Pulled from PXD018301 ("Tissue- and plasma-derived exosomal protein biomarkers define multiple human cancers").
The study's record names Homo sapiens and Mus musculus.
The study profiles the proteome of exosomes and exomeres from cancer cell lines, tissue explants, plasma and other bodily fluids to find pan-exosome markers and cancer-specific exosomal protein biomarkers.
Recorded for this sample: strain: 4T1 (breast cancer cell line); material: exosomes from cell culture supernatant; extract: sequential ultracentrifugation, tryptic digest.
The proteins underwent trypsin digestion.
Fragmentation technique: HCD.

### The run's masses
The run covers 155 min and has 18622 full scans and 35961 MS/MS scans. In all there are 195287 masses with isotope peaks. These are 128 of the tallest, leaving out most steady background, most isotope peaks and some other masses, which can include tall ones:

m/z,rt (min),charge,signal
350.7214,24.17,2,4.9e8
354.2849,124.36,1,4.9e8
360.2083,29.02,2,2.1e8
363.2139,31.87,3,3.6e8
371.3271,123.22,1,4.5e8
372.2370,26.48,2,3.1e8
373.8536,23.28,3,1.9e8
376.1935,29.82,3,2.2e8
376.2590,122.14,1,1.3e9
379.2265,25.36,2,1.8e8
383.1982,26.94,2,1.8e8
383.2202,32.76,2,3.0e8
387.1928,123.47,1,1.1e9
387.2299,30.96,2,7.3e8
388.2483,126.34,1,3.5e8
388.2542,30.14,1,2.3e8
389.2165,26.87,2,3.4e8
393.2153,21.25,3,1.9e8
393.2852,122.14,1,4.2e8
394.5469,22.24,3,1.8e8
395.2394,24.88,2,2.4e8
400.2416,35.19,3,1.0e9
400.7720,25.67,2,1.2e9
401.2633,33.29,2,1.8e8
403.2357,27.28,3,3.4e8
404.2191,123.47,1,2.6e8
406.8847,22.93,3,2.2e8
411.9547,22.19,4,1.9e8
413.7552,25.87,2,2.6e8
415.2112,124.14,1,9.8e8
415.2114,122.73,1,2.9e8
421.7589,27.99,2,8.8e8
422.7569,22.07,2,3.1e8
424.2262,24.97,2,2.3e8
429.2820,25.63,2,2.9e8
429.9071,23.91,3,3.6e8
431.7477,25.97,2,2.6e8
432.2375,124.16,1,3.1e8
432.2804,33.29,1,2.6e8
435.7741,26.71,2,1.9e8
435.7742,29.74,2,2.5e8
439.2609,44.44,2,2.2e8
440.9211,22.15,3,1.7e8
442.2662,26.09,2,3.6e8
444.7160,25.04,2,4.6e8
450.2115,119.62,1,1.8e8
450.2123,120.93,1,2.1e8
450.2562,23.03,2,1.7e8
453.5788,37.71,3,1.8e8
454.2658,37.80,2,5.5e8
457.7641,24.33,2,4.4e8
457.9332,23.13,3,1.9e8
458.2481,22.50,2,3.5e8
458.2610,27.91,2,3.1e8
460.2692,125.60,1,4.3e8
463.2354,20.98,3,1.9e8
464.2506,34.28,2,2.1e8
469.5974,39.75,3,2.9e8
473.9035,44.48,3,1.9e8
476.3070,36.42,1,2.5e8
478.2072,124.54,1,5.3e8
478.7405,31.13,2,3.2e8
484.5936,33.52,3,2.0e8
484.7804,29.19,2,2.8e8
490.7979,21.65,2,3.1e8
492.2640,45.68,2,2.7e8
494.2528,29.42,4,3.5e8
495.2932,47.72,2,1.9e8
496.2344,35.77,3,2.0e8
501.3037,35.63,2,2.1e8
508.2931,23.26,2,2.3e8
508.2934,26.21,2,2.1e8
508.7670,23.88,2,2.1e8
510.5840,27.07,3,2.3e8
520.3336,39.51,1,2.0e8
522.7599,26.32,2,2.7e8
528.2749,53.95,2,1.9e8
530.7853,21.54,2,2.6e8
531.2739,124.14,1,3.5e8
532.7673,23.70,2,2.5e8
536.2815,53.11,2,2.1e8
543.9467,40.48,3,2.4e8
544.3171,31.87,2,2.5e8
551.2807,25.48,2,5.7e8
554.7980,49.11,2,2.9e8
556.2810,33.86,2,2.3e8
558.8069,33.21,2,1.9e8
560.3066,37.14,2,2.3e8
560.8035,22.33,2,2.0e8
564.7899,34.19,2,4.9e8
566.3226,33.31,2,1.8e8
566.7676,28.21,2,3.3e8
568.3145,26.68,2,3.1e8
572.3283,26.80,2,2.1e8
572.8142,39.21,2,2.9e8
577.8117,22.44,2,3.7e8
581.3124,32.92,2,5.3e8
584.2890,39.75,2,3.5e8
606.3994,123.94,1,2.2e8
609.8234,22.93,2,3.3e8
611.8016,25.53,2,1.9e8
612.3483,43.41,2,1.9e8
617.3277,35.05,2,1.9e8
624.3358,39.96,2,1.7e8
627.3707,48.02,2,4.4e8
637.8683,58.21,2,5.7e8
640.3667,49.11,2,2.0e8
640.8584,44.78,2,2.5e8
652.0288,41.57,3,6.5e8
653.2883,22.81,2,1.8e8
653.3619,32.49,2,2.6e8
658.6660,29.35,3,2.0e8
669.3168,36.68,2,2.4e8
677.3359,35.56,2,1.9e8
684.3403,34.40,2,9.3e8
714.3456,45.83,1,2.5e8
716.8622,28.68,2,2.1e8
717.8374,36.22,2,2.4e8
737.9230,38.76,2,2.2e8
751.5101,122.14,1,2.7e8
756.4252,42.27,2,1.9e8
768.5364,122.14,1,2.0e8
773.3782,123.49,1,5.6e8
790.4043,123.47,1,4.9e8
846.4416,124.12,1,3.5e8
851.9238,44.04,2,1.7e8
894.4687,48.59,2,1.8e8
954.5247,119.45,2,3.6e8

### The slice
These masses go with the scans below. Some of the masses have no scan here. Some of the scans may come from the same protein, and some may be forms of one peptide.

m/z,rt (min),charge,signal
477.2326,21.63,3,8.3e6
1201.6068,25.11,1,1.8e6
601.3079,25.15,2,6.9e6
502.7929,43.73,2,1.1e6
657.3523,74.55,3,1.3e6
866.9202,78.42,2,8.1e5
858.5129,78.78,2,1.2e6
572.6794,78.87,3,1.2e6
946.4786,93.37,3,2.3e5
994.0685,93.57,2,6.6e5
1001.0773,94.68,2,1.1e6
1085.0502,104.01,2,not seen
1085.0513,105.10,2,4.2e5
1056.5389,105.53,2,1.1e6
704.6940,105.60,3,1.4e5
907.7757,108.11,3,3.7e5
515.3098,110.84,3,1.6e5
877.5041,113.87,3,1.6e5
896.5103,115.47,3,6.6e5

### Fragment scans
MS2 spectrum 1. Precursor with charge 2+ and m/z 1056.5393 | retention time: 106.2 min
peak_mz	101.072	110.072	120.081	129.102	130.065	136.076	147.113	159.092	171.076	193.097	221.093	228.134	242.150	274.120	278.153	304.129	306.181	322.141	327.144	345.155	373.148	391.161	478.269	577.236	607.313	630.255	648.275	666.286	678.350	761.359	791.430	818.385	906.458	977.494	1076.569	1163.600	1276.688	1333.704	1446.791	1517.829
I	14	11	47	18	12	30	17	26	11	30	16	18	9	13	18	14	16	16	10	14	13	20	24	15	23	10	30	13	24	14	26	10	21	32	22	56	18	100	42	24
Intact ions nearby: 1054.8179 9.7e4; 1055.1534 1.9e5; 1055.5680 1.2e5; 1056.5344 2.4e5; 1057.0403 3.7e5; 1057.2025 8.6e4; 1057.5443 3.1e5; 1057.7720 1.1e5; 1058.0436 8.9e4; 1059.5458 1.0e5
Assignments: 1333.704 (y13), 1163.600 (y11), 1446.791 (y14), 977.494 (y9), 648.275 (b6-H2O), 136.076 (imm. Y), 193.097 (a2), 791.430 (y7), 159.092 (imm. W), 1517.829 (y15), 478.269 (y4), 678.350 (y6), 607.313 (y5), 1076.569 (y10), 906.458 (y8), 391.161 (b4-H2O), 278.153 (y2), 1276.688 (y12), 129.102 (y1-H2O), 147.113 (y1), 322.141 (b3), 221.093 (b2), 577.236 (b5-H2O), 345.155 (int(SWA)), 761.359 (b7-H2O), 304.129 (b3-H2O), 274.120 (int(SW)), 666.286 (b6), 327.144 (int(SWA-H2O)), 818.385 (b8-H2O), 242.150 (int(AIG))
Suggested sequence: GYTSWAIGLSVADLAESIMK - 99%
Protein: L-lactate dehydrogenase A chain (Ldha, P06151)

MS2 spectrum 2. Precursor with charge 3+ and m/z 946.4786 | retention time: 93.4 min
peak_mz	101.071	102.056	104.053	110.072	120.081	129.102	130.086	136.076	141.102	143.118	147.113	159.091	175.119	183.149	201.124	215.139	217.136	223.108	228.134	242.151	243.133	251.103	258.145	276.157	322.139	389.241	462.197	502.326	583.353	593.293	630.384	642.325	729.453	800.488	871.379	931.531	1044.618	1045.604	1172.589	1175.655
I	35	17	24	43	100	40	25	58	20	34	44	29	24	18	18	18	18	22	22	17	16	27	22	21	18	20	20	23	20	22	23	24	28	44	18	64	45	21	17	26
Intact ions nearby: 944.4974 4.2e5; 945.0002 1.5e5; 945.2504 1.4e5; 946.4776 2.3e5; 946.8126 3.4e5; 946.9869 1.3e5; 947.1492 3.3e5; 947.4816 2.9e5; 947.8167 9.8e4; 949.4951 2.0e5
Assignments: 931.531 (y8), 136.076 (imm. Y), 1044.618 (y9), 147.113 (y1), 800.488 (y7), 129.102 (y1-H2O), 101.071 (imm. Q), 729.453 (y6), 251.103 (b2), 1175.655 (y10), 130.086 (y1-NH3), 104.053 (imm. M), 502.326 (y4), 630.384 (y5), 258.145 (y2-H2O), 228.134 (int(NI)), 223.108 (a2), 593.293 (b6), 276.157 (y2), 389.241 (y3), 462.197 (b5-H2O), 322.139 (b3), 215.139 (int(LE-CO)), 102.056 (imm. E), 242.151 (int(IQ)), 243.133 (int(LE))
Suggested sequence: SYATGIQAQGGTNINDAMLMAVQLLEK - 99%
Protein: Inter-alpha-trypsin inhibitor heavy chain H4 (ITIH4, Q3T052, Bos taurus), a common contaminant

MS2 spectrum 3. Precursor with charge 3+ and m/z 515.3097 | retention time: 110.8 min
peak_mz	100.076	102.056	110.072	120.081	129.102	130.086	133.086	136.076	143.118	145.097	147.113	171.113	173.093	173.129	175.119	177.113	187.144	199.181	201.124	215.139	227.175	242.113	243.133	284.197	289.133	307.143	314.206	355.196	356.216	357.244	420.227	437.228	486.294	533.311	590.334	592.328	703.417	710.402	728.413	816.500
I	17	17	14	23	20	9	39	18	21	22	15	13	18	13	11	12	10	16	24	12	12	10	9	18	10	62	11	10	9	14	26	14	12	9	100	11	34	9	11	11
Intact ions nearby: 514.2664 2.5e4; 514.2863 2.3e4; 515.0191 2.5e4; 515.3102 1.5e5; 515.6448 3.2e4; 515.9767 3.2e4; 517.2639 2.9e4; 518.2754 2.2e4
Assignments: 590.334 (y5), 307.143 (y2), 703.417 (y6), 420.227 (y3), 201.124 (int(SL)), 145.097 (a2), 143.118 (int(LG-CO)), 129.102 (y1-H2O), 284.197 (int(ILG)), 173.093 (b2), 102.056 (imm. E), 199.181 (int(LL-CO)), 147.113 (y1), 171.113 (int(LG)), 173.129 (int(SL-CO)), 486.294 (b5), 227.175 (int(LL)), 215.139 (int(LE-CO)), 816.500 (y7), 728.413 (b7), 314.206 (int(SLL)), 355.196 (b4-H2O), 242.113 (b3-H2O), 289.133 (y2-H2O), 533.311 (y4), 710.402 (b7-H2O), 243.133 (int(LE)), 130.086 (y1-NH3), 356.216 (int(LLE))
Suggested sequence: ATSLLLEILGLLC[+57.0215]K - 99%
Protein: Eukaryotic translation initiation factor 4 gamma 1 (Eif4g1, Q6NZJ6)

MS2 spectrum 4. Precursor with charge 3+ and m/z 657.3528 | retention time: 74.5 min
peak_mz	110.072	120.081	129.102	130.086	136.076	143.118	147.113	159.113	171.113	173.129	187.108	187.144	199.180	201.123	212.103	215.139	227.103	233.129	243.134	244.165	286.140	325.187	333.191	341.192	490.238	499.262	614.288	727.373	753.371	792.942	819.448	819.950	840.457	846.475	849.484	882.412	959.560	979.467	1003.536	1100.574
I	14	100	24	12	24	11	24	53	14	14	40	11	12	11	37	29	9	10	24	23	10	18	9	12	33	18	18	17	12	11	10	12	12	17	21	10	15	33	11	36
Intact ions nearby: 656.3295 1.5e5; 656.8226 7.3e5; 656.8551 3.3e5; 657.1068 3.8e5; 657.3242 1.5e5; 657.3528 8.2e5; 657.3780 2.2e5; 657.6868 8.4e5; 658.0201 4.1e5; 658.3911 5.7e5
Assignments: 120.081 (imm. F), 1100.574 (y9), 147.113 (y1), 136.076 (imm. Y), 129.102 (y1-H2O), 325.187 (int(PNL)), 614.288 (y5), 499.262 (y4), 727.373 (y6), 171.113 (b2), 110.072 (imm. H), 840.457 (y7), 341.192 (y2), 130.086 (y1-NH3), 143.118 (a2), 286.140 (int(GLD))
Suggested sequence: LGLDFPNLPYLIDGTH[+57.0215]K - 90%
Protein: Glutathione S-transferase Mu 2 (GSTM2, P28161, Homo sapiens)

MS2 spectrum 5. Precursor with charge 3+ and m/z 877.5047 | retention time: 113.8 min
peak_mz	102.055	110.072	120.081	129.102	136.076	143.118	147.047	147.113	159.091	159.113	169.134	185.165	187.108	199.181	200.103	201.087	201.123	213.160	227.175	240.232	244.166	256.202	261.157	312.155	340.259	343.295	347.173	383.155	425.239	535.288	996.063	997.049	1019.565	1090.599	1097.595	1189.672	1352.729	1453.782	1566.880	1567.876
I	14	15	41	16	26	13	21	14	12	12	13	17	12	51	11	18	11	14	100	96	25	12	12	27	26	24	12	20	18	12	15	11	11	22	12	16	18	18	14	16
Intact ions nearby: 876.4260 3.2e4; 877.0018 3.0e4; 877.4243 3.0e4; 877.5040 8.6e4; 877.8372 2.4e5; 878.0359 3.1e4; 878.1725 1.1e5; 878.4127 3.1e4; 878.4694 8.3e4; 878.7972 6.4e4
Assignments: 227.175 (b2), 199.181 (a2), 120.081 (imm. F), 312.155 (int(PVD)), 340.259 (b3), 136.076 (imm. Y), 244.166 (y2), 1090.599 (y9), 1453.782 (y12), 425.239 (int(PVDI)), 1352.729 (y11), 185.165 (int(IV-CO)), 1567.876 (y13 isotope), 1189.672 (y10), 129.102 (y1-H2O), 147.113 (y1), 1566.880 (y13), 213.160 (int(IV)), 159.091 (imm. W), 159.113 (int(VS-CO)), 535.288 (y5), 187.108 (int(VS)), 1019.565 (y8), 201.123 (int(IS))
Suggested sequence: LLIVSNPVDILTYVAWK[+57.0215]ISGFPK - 70%
Protein: L-lactate dehydrogenase A chain (Ldha, P06151), if the peptide is right

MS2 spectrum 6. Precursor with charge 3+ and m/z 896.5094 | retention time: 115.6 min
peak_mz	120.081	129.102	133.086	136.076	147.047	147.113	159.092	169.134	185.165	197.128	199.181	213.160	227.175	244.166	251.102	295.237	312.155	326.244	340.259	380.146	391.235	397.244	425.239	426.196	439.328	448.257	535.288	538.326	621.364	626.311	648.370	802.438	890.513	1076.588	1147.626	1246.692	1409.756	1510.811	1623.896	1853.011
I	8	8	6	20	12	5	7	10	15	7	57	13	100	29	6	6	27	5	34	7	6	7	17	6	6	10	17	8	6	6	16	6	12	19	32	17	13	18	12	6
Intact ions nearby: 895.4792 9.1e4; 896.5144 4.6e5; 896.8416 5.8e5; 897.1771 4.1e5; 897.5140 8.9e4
Assignments: 227.175 (b2), 199.181 (a2), 340.259 (b3), 1147.626 (y9), 244.166 (y2), 312.155 (int(PVD)), 136.076 (imm. Y), 1076.588 (y8), 1510.811 (y12), 535.288 (y5), 1246.692 (y10), 425.239 (int(PVDI)), 648.370 (y6), 185.165 (int(IV-CO)), 213.160 (int(IV)), 1409.756 (y11), 1623.896 (y13), 890.513 (y7), 169.134 (int(PV-CO)), 448.257 (y4), 538.326 (int(PVDIL)), 120.081 (imm. F), 129.102 (y1-H2O), 159.092 (imm. W), 197.128 (int(PV)), 391.235 (y3), 439.328 (b4), 326.244 (int(LIV)), 147.113 (y1)
Suggested sequence: LLIVSNPVDILTYVAWK[+114.0317]ISGFPK - 90%
Protein: L-lactate dehydrogenase A chain (Ldha, P06151)

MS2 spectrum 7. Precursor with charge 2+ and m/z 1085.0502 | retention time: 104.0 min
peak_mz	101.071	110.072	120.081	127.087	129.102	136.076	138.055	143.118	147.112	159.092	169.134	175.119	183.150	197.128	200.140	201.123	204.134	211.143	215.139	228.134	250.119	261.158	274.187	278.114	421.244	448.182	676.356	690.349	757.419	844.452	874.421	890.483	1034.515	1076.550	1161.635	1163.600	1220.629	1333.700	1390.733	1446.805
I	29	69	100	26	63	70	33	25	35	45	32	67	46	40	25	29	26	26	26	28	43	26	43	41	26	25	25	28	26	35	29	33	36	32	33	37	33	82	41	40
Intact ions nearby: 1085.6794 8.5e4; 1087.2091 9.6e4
Assignments: no assignments
Suggested sequence: not identified

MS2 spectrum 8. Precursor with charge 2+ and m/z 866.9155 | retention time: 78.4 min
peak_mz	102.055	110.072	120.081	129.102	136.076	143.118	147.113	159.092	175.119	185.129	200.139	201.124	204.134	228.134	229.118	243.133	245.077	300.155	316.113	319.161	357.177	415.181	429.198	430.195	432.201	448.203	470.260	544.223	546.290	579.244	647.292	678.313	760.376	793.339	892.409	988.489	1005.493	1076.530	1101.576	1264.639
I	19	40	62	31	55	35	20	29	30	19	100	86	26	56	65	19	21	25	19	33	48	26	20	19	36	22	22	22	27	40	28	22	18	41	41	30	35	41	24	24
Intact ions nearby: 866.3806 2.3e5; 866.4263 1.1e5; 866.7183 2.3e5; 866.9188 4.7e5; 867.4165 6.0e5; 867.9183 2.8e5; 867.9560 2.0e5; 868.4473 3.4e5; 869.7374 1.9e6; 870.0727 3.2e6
Assignments: 201.124 (a2), 229.118 (b2), 892.409 (y7), 1076.530 (y9), 793.339 (y6), 579.244 (y4), 1005.493 (y8), 319.161 (y2), 129.102 (y1-H2O), 415.181 (b4), 300.155 (b3), 544.223 (b5), 448.203 (y3), 678.313 (y5), 429.198 (int(LADE)), 147.113 (y1), 102.055 (imm. E), 430.195 (y3-H2O), 316.113 (int(ADE))
Suggested sequence: DLADELALVDVMED[+57.0215]K - 35%
Protein: L-lactate dehydrogenase A chain (Ldha, P06151), if the peptide is right

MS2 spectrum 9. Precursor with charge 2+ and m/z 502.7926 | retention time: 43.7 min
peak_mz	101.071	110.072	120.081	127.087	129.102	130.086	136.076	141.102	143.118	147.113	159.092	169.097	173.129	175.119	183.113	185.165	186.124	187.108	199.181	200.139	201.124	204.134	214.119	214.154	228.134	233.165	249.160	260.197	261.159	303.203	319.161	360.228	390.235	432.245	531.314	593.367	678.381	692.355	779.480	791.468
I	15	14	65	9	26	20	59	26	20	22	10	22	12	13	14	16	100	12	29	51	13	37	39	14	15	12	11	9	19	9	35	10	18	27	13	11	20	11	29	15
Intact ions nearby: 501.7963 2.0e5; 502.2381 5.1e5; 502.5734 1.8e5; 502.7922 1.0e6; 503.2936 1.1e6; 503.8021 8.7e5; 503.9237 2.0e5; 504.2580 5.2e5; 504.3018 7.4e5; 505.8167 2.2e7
Assignments: 186.124 (a2), 120.081 (imm. F), 214.119 (b2), 319.161 (y2), 432.245 (y3), 129.102 (y1-H2O), 147.113 (y1), 678.381 (y5), 130.086 (y1-NH3), 791.468 (y6), 531.314 (y4), 360.228 (int(VIF))
Suggested sequence: NVIFVID[+57.0215]K - 45%; or NVIFVIDK[+57.0215] - 30%
Positional isomers that this scan does not fully resolve.
Protein: Inter-alpha-trypsin inhibitor heavy chain H4 (ITIH4, Q3T052, Bos taurus), a common contaminant, if the peptide is right

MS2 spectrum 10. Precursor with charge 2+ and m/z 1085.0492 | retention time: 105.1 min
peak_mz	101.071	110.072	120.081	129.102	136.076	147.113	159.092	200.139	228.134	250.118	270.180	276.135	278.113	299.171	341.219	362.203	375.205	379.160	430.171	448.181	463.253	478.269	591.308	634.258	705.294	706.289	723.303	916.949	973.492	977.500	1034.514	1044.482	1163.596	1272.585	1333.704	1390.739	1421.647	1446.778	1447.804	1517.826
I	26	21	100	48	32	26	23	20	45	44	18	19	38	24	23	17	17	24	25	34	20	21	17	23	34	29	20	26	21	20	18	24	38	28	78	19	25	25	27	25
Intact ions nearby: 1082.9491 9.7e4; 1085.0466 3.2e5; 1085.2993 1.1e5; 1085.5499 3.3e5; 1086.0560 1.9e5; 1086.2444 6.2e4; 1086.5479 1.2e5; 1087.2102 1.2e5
Assignments: no assignments
Suggested sequence: unidentified

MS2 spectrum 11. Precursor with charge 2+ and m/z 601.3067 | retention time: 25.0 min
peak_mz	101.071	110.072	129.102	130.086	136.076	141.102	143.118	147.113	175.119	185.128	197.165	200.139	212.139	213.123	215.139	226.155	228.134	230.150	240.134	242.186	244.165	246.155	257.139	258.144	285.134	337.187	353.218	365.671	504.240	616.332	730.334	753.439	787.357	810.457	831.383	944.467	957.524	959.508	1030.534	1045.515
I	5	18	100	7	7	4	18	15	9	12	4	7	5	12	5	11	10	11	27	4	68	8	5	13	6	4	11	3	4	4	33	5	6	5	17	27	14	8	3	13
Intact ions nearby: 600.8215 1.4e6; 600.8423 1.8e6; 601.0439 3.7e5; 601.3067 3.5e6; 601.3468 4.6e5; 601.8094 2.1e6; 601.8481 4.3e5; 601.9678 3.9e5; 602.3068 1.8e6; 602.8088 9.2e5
Assignments: 129.102 (a1), 730.334 (y6), 240.134 (b2-H2O), 944.467 (y8), 831.383 (y7), 258.144 (b2), 1045.515 (y9), 353.218 (b3-H2O), 230.150 (a2), 175.119 (y1), 246.155 (y2), 215.139 (int(TL)), 504.240 (y4), 365.671 (y6²⁺)
Suggested sequence: [+57.0215]-VTLTPEEEAR - 85%
Protein: L-lactate dehydrogenase A chain (Ldha, P06151)

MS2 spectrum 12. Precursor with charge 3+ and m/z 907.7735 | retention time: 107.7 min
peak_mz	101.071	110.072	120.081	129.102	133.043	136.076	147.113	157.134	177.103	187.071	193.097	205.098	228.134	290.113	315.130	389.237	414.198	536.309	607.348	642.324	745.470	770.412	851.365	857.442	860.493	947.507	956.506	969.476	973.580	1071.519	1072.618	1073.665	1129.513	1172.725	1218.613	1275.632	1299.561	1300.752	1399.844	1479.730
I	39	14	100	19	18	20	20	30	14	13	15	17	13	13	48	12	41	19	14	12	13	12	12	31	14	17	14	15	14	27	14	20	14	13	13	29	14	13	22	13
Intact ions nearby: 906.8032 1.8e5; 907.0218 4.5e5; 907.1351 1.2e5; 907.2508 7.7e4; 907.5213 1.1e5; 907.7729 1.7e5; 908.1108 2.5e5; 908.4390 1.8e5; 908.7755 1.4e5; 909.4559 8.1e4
Assignments: 120.081 (imm. F), 414.198 (int(IN[+0.9840]GQ)), 101.071 (imm. Q), 857.442 (y7), 157.134 (a2), 1275.632 (y11), 1071.519 (y9), 136.076 (imm. Y), 147.113 (y1), 536.309 (y4), 129.102 (y1-H2O), 133.043 (imm. C(cam)), 205.098 (int(GF)), 969.476 (b9), 110.072 (imm. H), 177.103 (int(GF-CO)), 956.506 (y8), 607.348 (y5), 1129.513 (b10), 1218.613 (y10), 1479.730 (y13), 389.237 (y3), 770.412 (y6)
Suggested sequence: AIN[+0.9840]GQHSLFC[+57.0215]LGFGFDVSYAFLEK - 95%
Protein: Inter-alpha-trypsin inhibitor heavy chain H4 (ITIH4, Q3T052, Bos taurus), a common contaminant

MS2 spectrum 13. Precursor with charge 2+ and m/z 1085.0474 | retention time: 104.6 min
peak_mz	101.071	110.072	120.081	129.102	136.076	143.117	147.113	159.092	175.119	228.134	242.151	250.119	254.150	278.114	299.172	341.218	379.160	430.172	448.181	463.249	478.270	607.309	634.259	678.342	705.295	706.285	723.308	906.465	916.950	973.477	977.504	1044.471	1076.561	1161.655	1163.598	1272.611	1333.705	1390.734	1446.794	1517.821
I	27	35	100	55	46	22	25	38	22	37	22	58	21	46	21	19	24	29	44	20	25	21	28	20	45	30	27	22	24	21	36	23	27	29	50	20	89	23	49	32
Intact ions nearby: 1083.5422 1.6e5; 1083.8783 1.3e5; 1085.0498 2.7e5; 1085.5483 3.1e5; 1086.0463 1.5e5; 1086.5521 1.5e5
Assignments: 1333.705 (y13), 250.119 (a2), 129.102 (y1-H2O), 1163.598 (y11), 1446.794 (y14), 136.076 (imm. Y), 278.114 (b2), 705.295 (b6-H2O), 448.181 (b4-H2O), 159.092 (imm. W), 977.504 (y9), 1517.821 (y15), 634.259 (b5-H2O), 1076.561 (y10), 723.308 (b6), 478.270 (y4), 147.113 (y1), 379.160 (b3), 242.151 (int(AIG)), 906.465 (y8), 607.309 (y5), 678.342 (y6)
Suggested sequence: [+57.0215]-GYTSWAIGLSVADLAESIMK - 35%
Protein: L-lactate dehydrogenase A chain (Ldha, P06151), if the peptide is right

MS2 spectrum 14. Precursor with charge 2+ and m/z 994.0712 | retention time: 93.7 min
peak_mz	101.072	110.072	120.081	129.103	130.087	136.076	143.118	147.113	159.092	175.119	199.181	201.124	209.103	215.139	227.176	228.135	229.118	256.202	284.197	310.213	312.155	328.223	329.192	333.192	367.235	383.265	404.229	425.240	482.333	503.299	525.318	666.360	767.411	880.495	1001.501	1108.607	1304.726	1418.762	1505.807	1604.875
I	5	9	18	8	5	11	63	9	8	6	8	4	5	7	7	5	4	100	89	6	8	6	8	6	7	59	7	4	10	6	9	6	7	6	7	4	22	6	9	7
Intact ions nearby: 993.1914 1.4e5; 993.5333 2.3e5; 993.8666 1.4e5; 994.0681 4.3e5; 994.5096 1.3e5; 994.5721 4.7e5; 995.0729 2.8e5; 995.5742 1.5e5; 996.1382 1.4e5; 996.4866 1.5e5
Assignments: 383.265 (b3), 1304.726 (y11), 136.076 (imm. Y), 482.333 (b4), 1505.807 (y13), 147.113 (y1), 159.092 (imm. W), 129.103 (a1), 312.155 (int(PVD)), 1604.875 (y14), 404.229 (y3), 767.411 (y6), 880.495 (y7), 1418.762 (y12), 328.223 (int(ILT)), 310.213 (int(ILT-H2O)), 666.360 (y5), 333.192 (y2), 503.299 (y4), 130.087 (y1-NH3), 1108.607 (y9), 425.240 (int(PVDI))
Suggested sequence: [+43.0058]-LLIVSNPVDILTYVAWK - 80%; or [+43.0058]-LIIVSNPVDILTYVAWK - 5%
The I/L forms fit the peaks equally well.
Protein: L-lactate dehydrogenase A chain (Ldha, P06151) (or a close relative)

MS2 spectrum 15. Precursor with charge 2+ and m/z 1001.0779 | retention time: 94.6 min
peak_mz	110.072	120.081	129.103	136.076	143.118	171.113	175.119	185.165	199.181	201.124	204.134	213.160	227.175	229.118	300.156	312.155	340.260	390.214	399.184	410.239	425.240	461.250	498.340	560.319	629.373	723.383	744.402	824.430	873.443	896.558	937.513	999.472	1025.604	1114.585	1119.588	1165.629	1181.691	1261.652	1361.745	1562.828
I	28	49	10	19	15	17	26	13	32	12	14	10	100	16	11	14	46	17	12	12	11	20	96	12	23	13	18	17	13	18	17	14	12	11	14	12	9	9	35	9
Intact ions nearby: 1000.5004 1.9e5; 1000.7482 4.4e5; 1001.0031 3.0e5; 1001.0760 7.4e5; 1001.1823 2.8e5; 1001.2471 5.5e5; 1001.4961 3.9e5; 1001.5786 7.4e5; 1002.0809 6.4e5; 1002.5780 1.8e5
Assignments: no assignments
Suggested sequence: unassigned

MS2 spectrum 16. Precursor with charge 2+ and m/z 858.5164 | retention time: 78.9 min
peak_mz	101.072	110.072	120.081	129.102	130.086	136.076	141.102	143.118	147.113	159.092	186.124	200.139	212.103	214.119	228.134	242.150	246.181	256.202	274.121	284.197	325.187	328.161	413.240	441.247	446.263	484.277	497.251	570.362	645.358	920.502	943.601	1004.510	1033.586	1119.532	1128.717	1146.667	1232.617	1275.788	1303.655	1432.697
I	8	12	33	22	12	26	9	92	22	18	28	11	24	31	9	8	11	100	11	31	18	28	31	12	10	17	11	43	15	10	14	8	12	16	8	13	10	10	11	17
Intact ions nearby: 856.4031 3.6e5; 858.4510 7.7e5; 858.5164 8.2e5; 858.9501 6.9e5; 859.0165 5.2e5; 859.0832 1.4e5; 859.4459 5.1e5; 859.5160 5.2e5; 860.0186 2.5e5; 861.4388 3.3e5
Assignments: 570.362 (y5), 120.081 (imm. F), 214.119 (b2), 328.161 (b3), 186.124 (a2), 147.113 (y1), 129.102 (y1-H2O), 325.187 (int(IPN)), 943.601 (y8), 1146.667 (b9), 130.086 (y1-NH3), 1033.586 (b8), 441.247 (b4), 246.181 (y2), 920.502 (b7), 1275.788 (y10), 1128.717 (y9)
Suggested sequence: NVNIFK[+57.0215]FIIPNIVK - 90%
Protein: L-lactate dehydrogenase A chain (Ldha, P06151)

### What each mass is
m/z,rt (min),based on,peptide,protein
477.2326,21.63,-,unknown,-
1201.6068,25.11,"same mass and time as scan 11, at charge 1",[+57.0215]-VTLTPEEEAR,Ldha
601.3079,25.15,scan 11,[+57.0215]-VTLTPEEEAR,Ldha
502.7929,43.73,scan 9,NVIFVID[+57.0215]K (only a guess),"ITIH4 of Bos taurus, a contaminant, if the peptide is right"
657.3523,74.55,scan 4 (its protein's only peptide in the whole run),LGLDFPNLPYLIDGTH[+57.0215]K,GSTM2 (rests on one peptide)
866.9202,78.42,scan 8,DLADELALVDVMED[+57.0215]K (only a guess),"Ldha, if the peptide is right"
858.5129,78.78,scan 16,NVNIFK[+57.0215]FIIPNIVK,Ldha
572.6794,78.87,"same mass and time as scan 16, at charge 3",NVNIFK[+57.0215]FIIPNIVK,Ldha
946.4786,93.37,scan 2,SYATGIQAQGGTNINDAMLMAVQLLEK,"ITIH4 of Bos taurus, a contaminant"
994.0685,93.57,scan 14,[+43.0058]-LLIVSNPVDILTYVAWK (I or L uncertain),Ldha (or a close relative)
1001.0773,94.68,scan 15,unknown,-
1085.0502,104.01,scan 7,unknown,-
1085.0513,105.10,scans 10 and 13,[+57.0215]-GYTSWAIGLSVADLAESIMK (only a guess),"Ldha, if the peptide is right"
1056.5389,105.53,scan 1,GYTSWAIGLSVADLAESIMK,Ldha
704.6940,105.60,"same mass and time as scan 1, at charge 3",GYTSWAIGLSVADLAESIMK,Ldha
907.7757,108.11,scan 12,AIN[+0.9840]GQHSLFC[+57.0215]LGFGFDVSYAFLEK,"ITIH4 of Bos taurus, a contaminant"
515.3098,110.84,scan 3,ATSLLLEILGLLC[+57.0215]K,Eif4g1
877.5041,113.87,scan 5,LLIVSNPVDILTYVAWK[+57.0215]ISGFPK (uncertain),"Ldha, if the peptide is right"
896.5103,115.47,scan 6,LLIVSNPVDILTYVAWK[+114.0317]ISGFPK,Ldha

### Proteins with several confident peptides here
- Scans 1, 6, 11, 14 and 16: 5 peptides of L-lactate dehydrogenase A chain (Ldha, P06151). These scans cover residues 113-126, 133-155, 246-265 and 306-315 of its 332 residues. 1 of the peptides could also come from a close relative. Scans 5, 8 and 13 may belong here too.
- Scans 2 and 12: 2 peptides of Inter-alpha-trypsin inhibitor heavy chain H4 (ITIH4, Q3T052, Bos taurus), a common contaminant. These scans cover residues 340-366 and 406-429 of its 916 residues. Scan 9 may belong here too.